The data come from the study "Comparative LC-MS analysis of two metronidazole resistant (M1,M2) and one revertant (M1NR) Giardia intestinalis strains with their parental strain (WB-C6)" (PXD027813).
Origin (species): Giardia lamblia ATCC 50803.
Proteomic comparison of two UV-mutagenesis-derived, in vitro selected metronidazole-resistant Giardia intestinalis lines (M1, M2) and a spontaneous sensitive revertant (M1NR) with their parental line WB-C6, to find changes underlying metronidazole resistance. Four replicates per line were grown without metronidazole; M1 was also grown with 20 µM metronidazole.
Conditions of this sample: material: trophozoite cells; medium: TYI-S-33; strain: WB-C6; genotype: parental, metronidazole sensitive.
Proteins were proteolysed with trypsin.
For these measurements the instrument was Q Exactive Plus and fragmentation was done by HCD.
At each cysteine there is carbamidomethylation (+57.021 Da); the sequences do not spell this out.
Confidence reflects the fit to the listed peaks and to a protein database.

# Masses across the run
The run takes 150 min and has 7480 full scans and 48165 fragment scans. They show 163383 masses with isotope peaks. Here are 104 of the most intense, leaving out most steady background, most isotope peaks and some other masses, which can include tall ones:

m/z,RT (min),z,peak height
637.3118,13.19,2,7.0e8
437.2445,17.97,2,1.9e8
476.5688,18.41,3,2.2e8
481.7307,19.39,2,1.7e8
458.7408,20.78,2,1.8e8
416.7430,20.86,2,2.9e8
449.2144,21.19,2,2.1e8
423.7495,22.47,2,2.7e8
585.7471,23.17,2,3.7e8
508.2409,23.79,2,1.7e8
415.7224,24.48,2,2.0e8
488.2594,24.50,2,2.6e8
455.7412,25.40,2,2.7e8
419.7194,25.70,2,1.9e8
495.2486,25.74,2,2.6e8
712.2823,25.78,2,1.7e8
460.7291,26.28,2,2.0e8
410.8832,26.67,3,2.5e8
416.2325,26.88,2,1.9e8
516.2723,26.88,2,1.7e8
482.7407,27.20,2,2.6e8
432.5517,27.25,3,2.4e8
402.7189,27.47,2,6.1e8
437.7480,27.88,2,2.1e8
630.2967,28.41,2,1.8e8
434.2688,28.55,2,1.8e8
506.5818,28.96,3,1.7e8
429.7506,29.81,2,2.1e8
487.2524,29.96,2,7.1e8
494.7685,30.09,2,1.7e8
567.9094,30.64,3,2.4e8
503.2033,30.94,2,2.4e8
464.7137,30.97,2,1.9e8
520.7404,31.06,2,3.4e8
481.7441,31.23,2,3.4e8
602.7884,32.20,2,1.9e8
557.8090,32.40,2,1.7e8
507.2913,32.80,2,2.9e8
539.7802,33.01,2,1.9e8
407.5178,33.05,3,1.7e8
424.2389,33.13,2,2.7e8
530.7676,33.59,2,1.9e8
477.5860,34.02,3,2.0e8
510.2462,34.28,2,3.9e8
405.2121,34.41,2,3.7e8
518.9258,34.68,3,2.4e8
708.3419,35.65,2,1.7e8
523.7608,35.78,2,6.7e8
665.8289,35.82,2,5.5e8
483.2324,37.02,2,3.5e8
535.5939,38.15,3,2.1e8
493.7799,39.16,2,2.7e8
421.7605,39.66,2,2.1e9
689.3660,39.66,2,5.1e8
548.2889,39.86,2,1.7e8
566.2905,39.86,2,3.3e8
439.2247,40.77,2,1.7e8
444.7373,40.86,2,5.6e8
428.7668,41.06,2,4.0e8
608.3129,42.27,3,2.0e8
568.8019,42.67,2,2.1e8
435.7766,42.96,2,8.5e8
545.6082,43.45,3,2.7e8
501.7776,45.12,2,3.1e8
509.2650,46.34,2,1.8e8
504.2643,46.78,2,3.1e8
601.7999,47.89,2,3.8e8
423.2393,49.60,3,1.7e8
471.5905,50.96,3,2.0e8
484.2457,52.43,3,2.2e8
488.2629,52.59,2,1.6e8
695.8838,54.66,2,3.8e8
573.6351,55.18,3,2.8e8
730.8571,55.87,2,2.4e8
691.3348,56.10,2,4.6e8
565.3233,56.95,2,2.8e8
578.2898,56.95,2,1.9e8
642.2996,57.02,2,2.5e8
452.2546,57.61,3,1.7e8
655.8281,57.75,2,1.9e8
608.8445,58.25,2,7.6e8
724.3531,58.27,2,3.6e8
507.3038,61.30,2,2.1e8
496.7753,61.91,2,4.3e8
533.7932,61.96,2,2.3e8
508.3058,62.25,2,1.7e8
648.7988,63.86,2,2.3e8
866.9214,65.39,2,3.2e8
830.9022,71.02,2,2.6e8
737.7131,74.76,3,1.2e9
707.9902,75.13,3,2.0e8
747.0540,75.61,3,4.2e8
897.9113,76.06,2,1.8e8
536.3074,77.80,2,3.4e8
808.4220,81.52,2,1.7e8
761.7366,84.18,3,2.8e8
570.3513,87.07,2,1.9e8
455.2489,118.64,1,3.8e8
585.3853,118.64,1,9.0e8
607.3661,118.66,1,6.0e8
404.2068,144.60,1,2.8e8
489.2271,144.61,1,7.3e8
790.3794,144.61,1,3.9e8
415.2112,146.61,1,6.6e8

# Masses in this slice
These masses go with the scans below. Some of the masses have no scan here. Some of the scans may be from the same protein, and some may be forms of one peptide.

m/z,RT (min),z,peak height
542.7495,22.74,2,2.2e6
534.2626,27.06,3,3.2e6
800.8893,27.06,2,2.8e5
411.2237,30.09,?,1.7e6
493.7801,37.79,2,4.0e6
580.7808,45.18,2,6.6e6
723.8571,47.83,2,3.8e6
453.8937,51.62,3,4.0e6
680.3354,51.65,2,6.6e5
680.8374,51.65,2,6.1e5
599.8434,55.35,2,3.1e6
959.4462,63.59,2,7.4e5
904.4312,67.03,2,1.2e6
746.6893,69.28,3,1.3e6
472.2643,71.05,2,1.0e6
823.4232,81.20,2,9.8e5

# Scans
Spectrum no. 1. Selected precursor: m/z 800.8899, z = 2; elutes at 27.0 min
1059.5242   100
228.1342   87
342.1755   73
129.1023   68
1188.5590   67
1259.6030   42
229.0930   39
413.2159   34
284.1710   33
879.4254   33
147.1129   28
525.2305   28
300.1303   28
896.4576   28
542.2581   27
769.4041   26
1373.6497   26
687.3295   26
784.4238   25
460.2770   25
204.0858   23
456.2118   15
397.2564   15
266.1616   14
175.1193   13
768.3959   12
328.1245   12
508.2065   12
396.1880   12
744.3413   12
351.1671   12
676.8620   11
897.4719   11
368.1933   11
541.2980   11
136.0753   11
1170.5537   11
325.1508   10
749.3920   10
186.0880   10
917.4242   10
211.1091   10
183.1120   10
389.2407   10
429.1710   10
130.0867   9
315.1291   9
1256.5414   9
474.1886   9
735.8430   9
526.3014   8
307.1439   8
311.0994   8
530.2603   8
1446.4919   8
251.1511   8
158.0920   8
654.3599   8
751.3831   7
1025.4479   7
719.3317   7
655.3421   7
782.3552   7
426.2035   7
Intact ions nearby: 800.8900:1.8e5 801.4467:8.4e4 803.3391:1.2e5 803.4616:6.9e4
Potential peptides:
1. LNNAEYQNQELHK	99%
From: Uncharacterized protein (GL50803_00112112, A8BPL1)
Explained peaks: {"129.1023": "y1-H2O", "130.0867": "y1-NH3", "136.0753": "immonium Y", "147.1129": "y1", "158.0920": "int NA-CO", "186.0880": "int NA", "211.1091": "b2-NH3", "228.1342": "b2", "229.0930": "int NN", "251.1511": "int LH", "266.1616": "y2-H2O", "284.1710": "y2", "300.1303": "int NNA", "315.1291": "int NAE", "325.1508": "b3-NH3", "342.1755": "b3", "396.1880": "b4-NH3", "397.2564": "y3", "413.2159": "b4", "429.1710": "int NNAE", "525.2305": "b5-NH3", "526.3014": "y4", "530.2603": "y8²⁺", "542.2581": "b5", "654.3599": "y5", "687.3295": "y11²⁺", "719.3317": "b12-NH3²⁺", "735.8430": "y12-NH3²⁺", "744.3413": "y12²⁺", "751.3831": "y6-NH3", "768.3959": "y6", "879.4254": "y7-NH3", "896.4576": "y7", "1059.5242": "y8", "1170.5537": "y9-H2O", "1188.5590": "y9", "1259.6030": "y10", "1373.6497": "y11"}

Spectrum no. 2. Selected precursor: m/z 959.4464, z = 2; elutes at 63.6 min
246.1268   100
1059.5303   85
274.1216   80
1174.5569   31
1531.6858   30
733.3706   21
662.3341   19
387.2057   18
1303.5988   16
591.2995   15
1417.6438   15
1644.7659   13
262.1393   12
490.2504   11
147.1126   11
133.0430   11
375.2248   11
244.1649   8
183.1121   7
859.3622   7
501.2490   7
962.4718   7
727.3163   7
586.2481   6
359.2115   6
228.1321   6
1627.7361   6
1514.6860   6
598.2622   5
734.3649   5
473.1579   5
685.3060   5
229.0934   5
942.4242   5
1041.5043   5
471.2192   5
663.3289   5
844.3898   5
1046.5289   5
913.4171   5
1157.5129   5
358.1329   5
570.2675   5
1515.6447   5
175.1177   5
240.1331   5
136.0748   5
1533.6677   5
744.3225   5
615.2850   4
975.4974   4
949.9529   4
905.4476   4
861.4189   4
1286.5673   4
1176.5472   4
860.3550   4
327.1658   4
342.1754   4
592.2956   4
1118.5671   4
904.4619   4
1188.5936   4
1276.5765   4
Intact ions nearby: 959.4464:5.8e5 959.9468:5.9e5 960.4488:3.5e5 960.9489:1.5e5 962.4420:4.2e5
Potential peptides:
1. CIINNEDPTQAATDLDK	99%
From: Uncharacterized protein (GL50803_00112112, A8BPL1)
Explained peaks: {"133.0430": "a1", "147.1126": "y1", "228.1321": "int IN", "229.0934": "int NN", "246.1268": "a2", "262.1393": "y2", "274.1216": "b2", "327.1658": "int PTQ", "342.1754": "int INN", "358.1329": "int NNE", "359.2115": "a3", "375.2248": "y3", "387.2057": "b3", "471.2192": "int INNE", "490.2504": "y4", "501.2490": "b4", "591.2995": "y5", "598.2622": "b5-NH3", "615.2850": "b5", "662.3341": "y6", "733.3706": "y7", "859.3622": "b7", "962.4718": "y9", "1059.5303": "y10", "1174.5569": "y11", "1286.5673": "y12-NH3", "1303.5988": "y12", "1417.6438": "y13", "1531.6858": "y14", "1627.7361": "y15-NH3", "1644.7659": "y15"}

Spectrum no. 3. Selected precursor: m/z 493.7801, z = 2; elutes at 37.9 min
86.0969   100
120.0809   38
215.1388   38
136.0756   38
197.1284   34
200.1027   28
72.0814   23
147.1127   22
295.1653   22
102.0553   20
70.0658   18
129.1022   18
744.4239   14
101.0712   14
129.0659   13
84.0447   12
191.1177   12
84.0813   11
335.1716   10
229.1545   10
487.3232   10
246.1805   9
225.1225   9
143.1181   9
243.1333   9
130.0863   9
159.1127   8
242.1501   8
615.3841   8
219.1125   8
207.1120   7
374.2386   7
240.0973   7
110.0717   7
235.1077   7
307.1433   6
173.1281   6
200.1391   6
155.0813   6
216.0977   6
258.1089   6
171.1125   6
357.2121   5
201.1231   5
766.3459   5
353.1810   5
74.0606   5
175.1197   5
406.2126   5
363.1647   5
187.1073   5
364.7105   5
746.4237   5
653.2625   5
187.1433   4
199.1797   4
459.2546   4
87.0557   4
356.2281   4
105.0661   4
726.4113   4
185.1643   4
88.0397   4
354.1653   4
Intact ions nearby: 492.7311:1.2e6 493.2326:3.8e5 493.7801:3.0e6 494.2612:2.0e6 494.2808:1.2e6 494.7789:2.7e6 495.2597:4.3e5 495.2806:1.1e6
Potential peptides:
1. EIEQLQVK	99%
From: Uncharacterized protein (GL50803_00112112, A8BPL1)
Explained peaks: {"72.0814": "immonium V", "84.0447": "immonium E-H2O", "84.0813": "immonium K-NH3", "86.0969": "immonium L/I", "101.0712": "immonium Q", "102.0553": "a1", "129.1022": "y1-H2O", "130.0863": "y1-NH3", "147.1127": "y1", "215.1388": "a2", "225.1225": "b2-H2O", "229.1545": "y2-NH3", "243.1333": "b2", "246.1805": "y2", "354.1653": "b3-H2O", "356.2281": "y3-H2O", "357.2121": "y3-NH3", "374.2386": "y3", "487.3232": "y4", "615.3841": "y5", "726.4113": "y6-H2O", "744.4239": "y6"}

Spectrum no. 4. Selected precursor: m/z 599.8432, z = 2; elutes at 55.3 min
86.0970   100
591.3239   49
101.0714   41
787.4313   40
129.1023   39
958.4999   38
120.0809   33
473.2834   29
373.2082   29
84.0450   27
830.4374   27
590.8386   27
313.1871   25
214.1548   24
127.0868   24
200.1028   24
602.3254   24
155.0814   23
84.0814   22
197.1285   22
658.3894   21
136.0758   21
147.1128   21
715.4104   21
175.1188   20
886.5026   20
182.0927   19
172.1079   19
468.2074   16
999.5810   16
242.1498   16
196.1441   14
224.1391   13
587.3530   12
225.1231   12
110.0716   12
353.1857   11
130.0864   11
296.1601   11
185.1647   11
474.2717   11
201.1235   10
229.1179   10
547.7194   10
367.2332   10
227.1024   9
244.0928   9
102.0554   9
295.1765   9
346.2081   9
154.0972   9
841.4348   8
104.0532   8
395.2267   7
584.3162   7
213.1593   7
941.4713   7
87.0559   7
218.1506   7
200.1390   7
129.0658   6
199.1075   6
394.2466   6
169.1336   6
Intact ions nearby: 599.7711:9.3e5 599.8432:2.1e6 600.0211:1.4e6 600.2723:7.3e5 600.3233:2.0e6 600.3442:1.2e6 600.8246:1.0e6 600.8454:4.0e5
Potential peptides:
1. QALVEALQQAK	99%
From: Uncharacterized protein (GL50803_00112112, A8BPL1)
Explained peaks: {"84.0450": "immonium E-H2O", "84.0814": "immonium K-NH3", "86.0970": "immonium L/I", "101.0714": "a1", "102.0554": "immonium E", "129.1023": "y1-H2O", "130.0864": "y1-NH3", "147.1128": "y1", "172.1079": "a2", "182.0927": "b2-H2O", "185.1647": "int LV-CO", "200.1028": "b2", "200.1390": "y2-H2O", "201.1235": "y2-NH3", "213.1593": "int LV", "218.1506": "y2", "229.1179": "int VE", "295.1765": "b3-H2O", "296.1601": "b3-NH3", "313.1871": "b3", "346.2081": "y3", "394.2466": "b4-H2O", "395.2267": "b4-NH3", "474.2717": "y4", "587.3530": "y5", "590.8386": "parent-H2O²⁺", "591.3239": "parent-NH3²⁺", "658.3894": "y6", "787.4313": "y7", "886.5026": "y8", "999.5810": "y9"}
Looks chimeric with: QLQDLEGQLR (2+, m/z 600.32): y1 175.1188, b2 242.1498, y4 473.2834, y5 602.3254, y6 715.4104, y7 830.4374, y8 958.4999

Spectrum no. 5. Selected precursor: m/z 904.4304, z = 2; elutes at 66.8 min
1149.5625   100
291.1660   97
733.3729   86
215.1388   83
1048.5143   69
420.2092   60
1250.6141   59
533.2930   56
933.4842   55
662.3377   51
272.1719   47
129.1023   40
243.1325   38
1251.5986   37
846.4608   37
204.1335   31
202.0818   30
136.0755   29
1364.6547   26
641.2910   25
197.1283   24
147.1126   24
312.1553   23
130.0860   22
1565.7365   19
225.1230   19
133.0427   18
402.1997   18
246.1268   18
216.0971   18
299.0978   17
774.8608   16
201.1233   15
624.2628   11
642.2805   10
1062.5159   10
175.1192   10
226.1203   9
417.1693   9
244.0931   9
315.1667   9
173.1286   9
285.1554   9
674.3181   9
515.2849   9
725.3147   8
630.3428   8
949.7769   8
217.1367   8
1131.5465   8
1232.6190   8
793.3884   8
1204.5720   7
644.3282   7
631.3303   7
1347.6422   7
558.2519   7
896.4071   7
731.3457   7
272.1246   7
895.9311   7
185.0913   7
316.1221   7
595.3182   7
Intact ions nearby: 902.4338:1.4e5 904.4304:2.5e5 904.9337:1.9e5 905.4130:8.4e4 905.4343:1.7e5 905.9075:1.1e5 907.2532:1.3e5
Potential peptides:
1. ELSNNTTDSLAELESGK	99%
From: Uncharacterized protein (GL50803_00112112, A8BPL1)
Explained peaks: {"129.1023": "y1-H2O", "130.0860": "y1-NH3", "147.1126": "y1", "173.1286": "int LS-CO", "201.1233": "int LS", "202.0818": "int SN", "204.1335": "y2", "215.1388": "a2", "216.0971": "int NT", "225.1230": "b2-H2O", "243.1325": "b2", "291.1660": "y3", "312.1553": "b3-H2O", "315.1667": "int LSN", "402.1997": "y4-H2O", "420.2092": "y4", "515.2849": "y5-H2O", "533.2930": "y5", "558.2519": "b5", "641.2910": "b6-H2O", "644.3282": "y6-H2O", "662.3377": "y6", "674.3181": "y13-NH3²⁺", "731.3457": "y14-NH3²⁺", "733.3729": "y7", "774.8608": "y15-NH3²⁺", "846.4608": "y8", "933.4842": "y9", "1048.5143": "y10", "1131.5465": "y11-H2O", "1149.5625": "y11", "1250.6141": "y12", "1364.6547": "y13", "1565.7365": "y15"}

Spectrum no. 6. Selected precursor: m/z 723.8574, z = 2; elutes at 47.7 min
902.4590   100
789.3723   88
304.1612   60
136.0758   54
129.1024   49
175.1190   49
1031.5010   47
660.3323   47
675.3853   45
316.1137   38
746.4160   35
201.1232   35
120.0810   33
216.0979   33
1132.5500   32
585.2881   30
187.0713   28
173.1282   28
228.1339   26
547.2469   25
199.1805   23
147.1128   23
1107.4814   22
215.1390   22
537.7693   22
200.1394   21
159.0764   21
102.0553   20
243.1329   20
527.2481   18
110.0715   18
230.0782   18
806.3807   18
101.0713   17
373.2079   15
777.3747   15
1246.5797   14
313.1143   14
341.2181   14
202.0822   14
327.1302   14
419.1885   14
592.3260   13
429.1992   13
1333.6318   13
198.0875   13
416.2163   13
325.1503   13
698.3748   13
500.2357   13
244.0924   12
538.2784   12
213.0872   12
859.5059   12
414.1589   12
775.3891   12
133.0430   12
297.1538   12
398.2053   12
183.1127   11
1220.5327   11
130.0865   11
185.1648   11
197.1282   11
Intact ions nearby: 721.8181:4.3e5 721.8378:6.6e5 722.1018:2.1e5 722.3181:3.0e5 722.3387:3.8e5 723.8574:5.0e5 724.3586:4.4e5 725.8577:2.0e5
Potential peptides:
1. LSNTEIELQDER	99%
From: Uncharacterized protein (GL50803_00112112, A8BPL1)
Explained peaks: {"101.0713": "immonium Q", "102.0553": "immonium E", "173.1282": "a2", "175.1190": "y1", "183.1127": "b2-H2O", "201.1232": "b2", "297.1538": "b3-H2O", "304.1612": "y2", "398.2053": "b4-H2O", "416.2163": "b4", "419.1885": "y3", "527.2481": "b5-H2O", "547.2469": "y4", "660.3323": "y5", "789.3723": "y6", "902.4590": "y7", "1031.5010": "y8", "1132.5500": "y9", "1246.5797": "y10", "1333.6318": "y11"}

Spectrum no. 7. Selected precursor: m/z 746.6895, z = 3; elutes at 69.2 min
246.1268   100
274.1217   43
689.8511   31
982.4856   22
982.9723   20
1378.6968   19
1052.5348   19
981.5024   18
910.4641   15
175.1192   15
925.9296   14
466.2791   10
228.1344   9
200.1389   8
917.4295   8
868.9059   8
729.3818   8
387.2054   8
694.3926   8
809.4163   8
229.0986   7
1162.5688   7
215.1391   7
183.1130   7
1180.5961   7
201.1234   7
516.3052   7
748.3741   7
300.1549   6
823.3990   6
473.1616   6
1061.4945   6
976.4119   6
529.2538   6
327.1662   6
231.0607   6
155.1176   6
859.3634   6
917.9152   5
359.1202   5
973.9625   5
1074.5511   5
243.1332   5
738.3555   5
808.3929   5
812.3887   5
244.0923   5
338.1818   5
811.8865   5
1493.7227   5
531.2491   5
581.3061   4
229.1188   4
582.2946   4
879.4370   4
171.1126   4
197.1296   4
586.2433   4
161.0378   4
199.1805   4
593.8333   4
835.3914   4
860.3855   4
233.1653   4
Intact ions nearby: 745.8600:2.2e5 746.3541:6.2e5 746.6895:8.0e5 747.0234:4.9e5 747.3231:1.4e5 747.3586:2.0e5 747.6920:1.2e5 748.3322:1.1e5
Potential peptides:
1. CIINNEDPTQAATDLDKYR via the M+1 peak	99%
From: Uncharacterized protein (GL50803_00112112, A8BPL1)
Explained peaks: {"175.1192": "y1", "200.1389": "int IN-CO", "201.1234": "int DL-CO", "228.1344": "int IN", "229.1188": "int DL", "244.0923": "int NE", "246.1268": "a2", "274.1217": "b2", "327.1662": "int PTQ", "338.1818": "y2", "359.1202": "int NED", "387.2054": "b3", "466.2791": "y3", "473.1616": "int NNED", "581.3061": "y4", "582.2946": "y10-NH3²⁺", "689.8511": "y12²⁺", "694.3926": "y5", "738.3555": "y13-H2O²⁺", "809.4163": "y6", "811.8865": "y14²⁺", "812.3887": "y14²⁺ M+1", "859.3634": "b7", "868.9059": "y15²⁺", "910.4641": "y7", "925.9296": "y16²⁺", "973.9625": "y17-NH3²⁺", "981.5024": "y8", "1052.5348": "y9", "1180.5961": "y10", "1378.6968": "y12", "1493.7227": "y13"}

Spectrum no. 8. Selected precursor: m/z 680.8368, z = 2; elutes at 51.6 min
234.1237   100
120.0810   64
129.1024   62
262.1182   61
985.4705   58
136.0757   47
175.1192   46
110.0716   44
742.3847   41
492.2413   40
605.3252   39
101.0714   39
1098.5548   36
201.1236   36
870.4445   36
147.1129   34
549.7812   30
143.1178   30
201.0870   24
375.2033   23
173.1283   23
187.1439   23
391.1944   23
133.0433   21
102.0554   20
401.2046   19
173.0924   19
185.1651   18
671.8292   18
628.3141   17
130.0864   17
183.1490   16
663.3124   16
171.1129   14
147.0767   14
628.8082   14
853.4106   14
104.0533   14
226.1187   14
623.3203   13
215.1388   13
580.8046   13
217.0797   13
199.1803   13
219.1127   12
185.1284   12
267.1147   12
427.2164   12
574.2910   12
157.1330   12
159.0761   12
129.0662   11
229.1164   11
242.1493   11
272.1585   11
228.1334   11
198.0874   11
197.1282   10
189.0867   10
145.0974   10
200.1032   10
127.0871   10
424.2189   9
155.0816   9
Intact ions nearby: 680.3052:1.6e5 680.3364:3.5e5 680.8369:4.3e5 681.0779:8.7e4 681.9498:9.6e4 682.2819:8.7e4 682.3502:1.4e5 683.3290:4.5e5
Potential peptides:
1. NFLDQHLTSER via the M+1 peak	99%
From: Uncharacterized protein (GL50803_00112112, A8BPL1)
Explained peaks: {"101.0714": "immonium Q", "102.0554": "immonium E", "110.0716": "immonium H", "120.0810": "immonium F", "175.1192": "y1", "187.1439": "int LT-CO", "189.0867": "int TS", "197.1282": "int LT-H2O", "201.1236": "int LD-CO", "215.1388": "int LT", "229.1164": "int LD", "234.1237": "a2", "262.1182": "b2", "375.2033": "b3", "391.1944": "y3", "427.2164": "y7-NH3²⁺", "492.2413": "y4", "549.7812": "y9²⁺", "605.3252": "y5", "623.3203": "y10²⁺", "671.8292": "parent-NH3²⁺", "742.3847": "y6", "853.4106": "y7-NH3", "870.4445": "y7", "985.4705": "y8", "1098.5548": "y9"}

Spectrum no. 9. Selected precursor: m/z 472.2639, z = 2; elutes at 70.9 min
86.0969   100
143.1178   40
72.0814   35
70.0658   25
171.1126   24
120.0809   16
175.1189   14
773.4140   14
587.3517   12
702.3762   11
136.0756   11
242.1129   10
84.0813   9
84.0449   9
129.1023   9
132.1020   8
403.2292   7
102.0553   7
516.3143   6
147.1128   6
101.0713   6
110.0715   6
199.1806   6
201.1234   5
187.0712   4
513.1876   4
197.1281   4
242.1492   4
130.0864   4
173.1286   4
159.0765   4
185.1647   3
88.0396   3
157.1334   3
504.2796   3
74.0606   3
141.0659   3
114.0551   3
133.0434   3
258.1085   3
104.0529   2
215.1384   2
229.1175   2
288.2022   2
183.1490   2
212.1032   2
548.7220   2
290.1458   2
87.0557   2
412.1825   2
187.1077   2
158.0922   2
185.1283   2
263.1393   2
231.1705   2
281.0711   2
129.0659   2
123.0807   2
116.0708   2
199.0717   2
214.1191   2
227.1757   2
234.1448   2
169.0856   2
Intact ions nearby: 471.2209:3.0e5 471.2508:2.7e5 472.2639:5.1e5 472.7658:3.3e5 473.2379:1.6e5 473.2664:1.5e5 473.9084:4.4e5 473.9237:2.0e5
Potential peptides:
1. GLADALLDR	99%
From: Threonylcarbamoyl-AMP synthase (GL50803_0017389, A0A644F136)
Explained peaks: {"86.0969": "immonium L/I", "88.0396": "immonium D", "143.1178": "a2", "157.1334": "int LA-CO", "158.0922": "y1-NH3", "159.0765": "int AD-CO", "171.1126": "b2", "175.1189": "y1", "185.1283": "int LA", "187.0712": "int AD", "199.1806": "int LL-CO", "201.1234": "int LD-CO", "227.1757": "int LL", "229.1175": "int LD", "242.1492": "b3", "258.1085": "int ADA", "290.1458": "y2", "403.2292": "y3", "516.3143": "y4", "587.3517": "y5", "702.3762": "y6", "773.4140": "y7"}

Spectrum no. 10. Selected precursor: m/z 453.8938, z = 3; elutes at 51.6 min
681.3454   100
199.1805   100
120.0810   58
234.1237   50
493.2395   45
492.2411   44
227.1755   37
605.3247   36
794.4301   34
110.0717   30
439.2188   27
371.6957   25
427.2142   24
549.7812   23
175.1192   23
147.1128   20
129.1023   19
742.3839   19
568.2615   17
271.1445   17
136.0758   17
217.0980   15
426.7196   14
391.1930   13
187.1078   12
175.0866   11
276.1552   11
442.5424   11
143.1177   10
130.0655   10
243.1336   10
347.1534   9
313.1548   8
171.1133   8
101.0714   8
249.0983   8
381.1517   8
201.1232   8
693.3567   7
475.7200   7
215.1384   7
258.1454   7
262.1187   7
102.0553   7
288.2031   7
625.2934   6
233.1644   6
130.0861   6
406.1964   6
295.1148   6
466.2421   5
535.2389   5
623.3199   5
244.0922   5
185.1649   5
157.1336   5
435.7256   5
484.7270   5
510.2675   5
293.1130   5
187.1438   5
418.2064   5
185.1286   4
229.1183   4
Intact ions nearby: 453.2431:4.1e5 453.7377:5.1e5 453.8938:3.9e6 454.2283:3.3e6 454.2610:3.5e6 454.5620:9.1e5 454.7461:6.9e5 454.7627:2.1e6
Potential peptides:
1. NFLDQHLTSER	99%
From: Uncharacterized protein (GL50803_00112112, A8BPL1)
Explained peaks: {"101.0714": "immonium Q", "102.0553": "immonium E", "110.0717": "immonium H", "120.0810": "immonium F", "175.1192": "y1", "234.1237": "a2", "262.1187": "b2", "371.6957": "y6²⁺", "381.1517": "int DQH", "391.1930": "y3", "426.7196": "y7-H2O²⁺", "427.2142": "y7-NH3²⁺", "435.7256": "y7²⁺", "484.7270": "y8-NH3²⁺", "492.2411": "y4", "493.2395": "y8²⁺", "549.7812": "y9²⁺", "605.3247": "y5", "623.3199": "y10²⁺", "742.3839": "y6"}
Looks chimeric with: LLIEYEK (2+, m/z 454.26): y1 147.1128, b2 227.1755, y2 276.1552, y3 439.2188, y4 568.2615, y5 681.3454, y6 794.4301

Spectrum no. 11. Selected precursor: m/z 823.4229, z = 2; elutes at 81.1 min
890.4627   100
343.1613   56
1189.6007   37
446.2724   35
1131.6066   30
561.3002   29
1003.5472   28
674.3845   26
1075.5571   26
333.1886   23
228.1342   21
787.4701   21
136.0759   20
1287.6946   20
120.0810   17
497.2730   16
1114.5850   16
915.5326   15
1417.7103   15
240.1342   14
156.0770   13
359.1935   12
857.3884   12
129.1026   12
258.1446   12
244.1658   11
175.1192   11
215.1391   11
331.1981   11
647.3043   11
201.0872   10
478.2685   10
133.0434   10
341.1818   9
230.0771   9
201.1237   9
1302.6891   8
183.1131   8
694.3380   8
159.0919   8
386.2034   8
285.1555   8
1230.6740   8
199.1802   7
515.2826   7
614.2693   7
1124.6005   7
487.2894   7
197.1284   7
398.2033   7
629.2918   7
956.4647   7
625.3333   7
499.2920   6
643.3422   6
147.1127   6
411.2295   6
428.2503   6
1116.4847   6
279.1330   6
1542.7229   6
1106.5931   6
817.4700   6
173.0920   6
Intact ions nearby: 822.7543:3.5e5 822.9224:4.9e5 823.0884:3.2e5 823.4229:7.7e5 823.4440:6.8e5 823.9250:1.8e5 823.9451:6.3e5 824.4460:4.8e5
Potential peptides:
1. INDLNCQLLDLGTR via the M+1 peak	99%
From: Uncharacterized protein (GL50803_00112112, A8BPL1)
Explained peaks: {"133.0434": "immonium C(cam)", "175.1192": "y1", "228.1342": "b2", "333.1886": "y3", "343.1613": "b3", "446.2724": "y4", "561.3002": "y5", "674.3845": "y6", "787.4701": "y7", "915.5326": "y8", "1075.5571": "y9", "1189.6007": "y10", "1302.6891": "y11", "1417.7103": "y12"}

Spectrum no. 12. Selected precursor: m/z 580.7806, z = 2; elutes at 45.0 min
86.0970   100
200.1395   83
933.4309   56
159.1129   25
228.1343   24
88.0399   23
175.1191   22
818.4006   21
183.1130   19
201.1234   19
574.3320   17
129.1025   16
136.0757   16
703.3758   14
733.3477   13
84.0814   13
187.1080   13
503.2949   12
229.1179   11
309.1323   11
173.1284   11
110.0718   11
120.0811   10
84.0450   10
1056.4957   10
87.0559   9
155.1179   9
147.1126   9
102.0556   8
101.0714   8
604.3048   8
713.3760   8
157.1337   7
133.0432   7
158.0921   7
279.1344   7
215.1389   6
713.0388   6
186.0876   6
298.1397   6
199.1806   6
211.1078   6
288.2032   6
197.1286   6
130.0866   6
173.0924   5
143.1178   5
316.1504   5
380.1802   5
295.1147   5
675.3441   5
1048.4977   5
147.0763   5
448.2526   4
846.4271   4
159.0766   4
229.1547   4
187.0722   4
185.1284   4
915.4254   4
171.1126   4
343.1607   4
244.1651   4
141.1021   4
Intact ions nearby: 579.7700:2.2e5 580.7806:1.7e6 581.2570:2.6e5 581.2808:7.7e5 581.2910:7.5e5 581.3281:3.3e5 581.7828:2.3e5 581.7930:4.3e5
Potential peptides:
1. NLDDEASQLR	65%
2. NIDDEASQLR	35%
I/L variants: identical fragment masses.
From: Uncharacterized protein (GL50803_00112112, A8BPL1)
Explained peaks, assuming the first: {"84.0450": "immonium E-H2O", "86.0970": "immonium L/I", "87.0559": "a1", "88.0399": "immonium D", "101.0714": "immonium Q", "102.0556": "immonium E", "158.0921": "y1-NH3", "159.0766": "int AS", "175.1191": "y1", "200.1395": "a2", "201.1234": "int LD-CO", "211.1078": "b2-NH3", "228.1343": "b2", "229.1179": "int LD", "288.2032": "y2", "343.1607": "b3", "503.2949": "y4", "574.3320": "y5", "703.3758": "y6", "818.4006": "y7", "915.4254": "y8-H2O", "933.4309": "y8"}

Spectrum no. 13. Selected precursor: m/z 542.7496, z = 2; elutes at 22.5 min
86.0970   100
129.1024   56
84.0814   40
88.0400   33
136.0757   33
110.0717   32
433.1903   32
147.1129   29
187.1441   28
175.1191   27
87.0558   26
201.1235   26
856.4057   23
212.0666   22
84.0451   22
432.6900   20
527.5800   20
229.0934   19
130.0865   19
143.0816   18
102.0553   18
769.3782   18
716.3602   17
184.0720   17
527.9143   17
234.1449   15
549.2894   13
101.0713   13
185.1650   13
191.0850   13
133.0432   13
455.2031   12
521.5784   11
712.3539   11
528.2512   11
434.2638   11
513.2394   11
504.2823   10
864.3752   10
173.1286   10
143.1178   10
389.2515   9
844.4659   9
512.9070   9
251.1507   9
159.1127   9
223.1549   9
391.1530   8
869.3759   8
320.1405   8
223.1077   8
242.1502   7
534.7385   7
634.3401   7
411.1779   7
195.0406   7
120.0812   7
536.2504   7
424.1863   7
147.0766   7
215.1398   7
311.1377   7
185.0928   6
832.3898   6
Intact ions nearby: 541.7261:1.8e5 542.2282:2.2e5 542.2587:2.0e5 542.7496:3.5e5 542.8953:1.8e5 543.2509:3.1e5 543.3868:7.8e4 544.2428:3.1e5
Potential peptides:
1. NNSGYDSLSK	99%
From: Uncharacterized protein (GL50803_00112112, A8BPL1)
Explained peaks: {"84.0814": "immonium K-NH3", "86.0970": "immonium L/I", "87.0558": "a1", "88.0400": "immonium D", "129.1024": "y1-H2O", "130.0865": "y1-NH3", "136.0757": "immonium Y", "147.1129": "y1", "212.0666": "b2-NH3", "229.0934": "b2", "234.1449": "y2", "434.2638": "y4", "549.2894": "y5", "712.3539": "y6", "769.3782": "y7", "856.4057": "y8"}

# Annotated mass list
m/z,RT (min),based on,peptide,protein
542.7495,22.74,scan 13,NNSGYDSLSK,Uncharacterized protein (A8BPL1)
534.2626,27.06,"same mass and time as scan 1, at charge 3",LNNAEYQNQELHK,Uncharacterized protein (A8BPL1)
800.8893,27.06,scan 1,LNNAEYQNQELHK,Uncharacterized protein (A8BPL1)
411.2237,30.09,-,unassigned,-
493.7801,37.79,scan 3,EIEQLQVK,Uncharacterized protein (A8BPL1)
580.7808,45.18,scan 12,NLDDEASQLR (I or L uncertain),Uncharacterized protein (A8BPL1)
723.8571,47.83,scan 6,LSNTEIELQDER,Uncharacterized protein (A8BPL1)
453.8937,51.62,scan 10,NFLDQHLTSER,Uncharacterized protein (A8BPL1)
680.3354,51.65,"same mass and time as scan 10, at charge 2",NFLDQHLTSER,Uncharacterized protein (A8BPL1)
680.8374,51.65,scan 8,NFLDQHLTSER via the M+1 peak,Uncharacterized protein (A8BPL1)
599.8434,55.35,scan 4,QALVEALQQAK,Uncharacterized protein (A8BPL1)
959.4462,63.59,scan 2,CIINNEDPTQAATDLDK,Uncharacterized protein (A8BPL1)
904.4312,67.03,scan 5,ELSNNTTDSLAELESGK,Uncharacterized protein (A8BPL1)
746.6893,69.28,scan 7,CIINNEDPTQAATDLDKYR via the M+1 peak,Uncharacterized protein (A8BPL1)
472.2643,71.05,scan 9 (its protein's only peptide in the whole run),GLADALLDR,Threonylcarbamoyl-AMP synthase (A0A644F136) (rests on one peptide)
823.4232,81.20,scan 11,INDLNCQLLDLGTR via the M+1 peak,Uncharacterized protein (A8BPL1)

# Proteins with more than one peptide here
- Scans 1, 2, 3, 4, 5, 6, 7, 8, 10, 11, 12 and 13: 11 peptides of Uncharacterized protein (GL50803_00112112, A8BPL1). These scans cover residues 142-152, 190-201, 310-319, 337-347, 359-377, 444-453, 589-605, 922-935, 967-979 and 1057-1064 of its 1220 residues.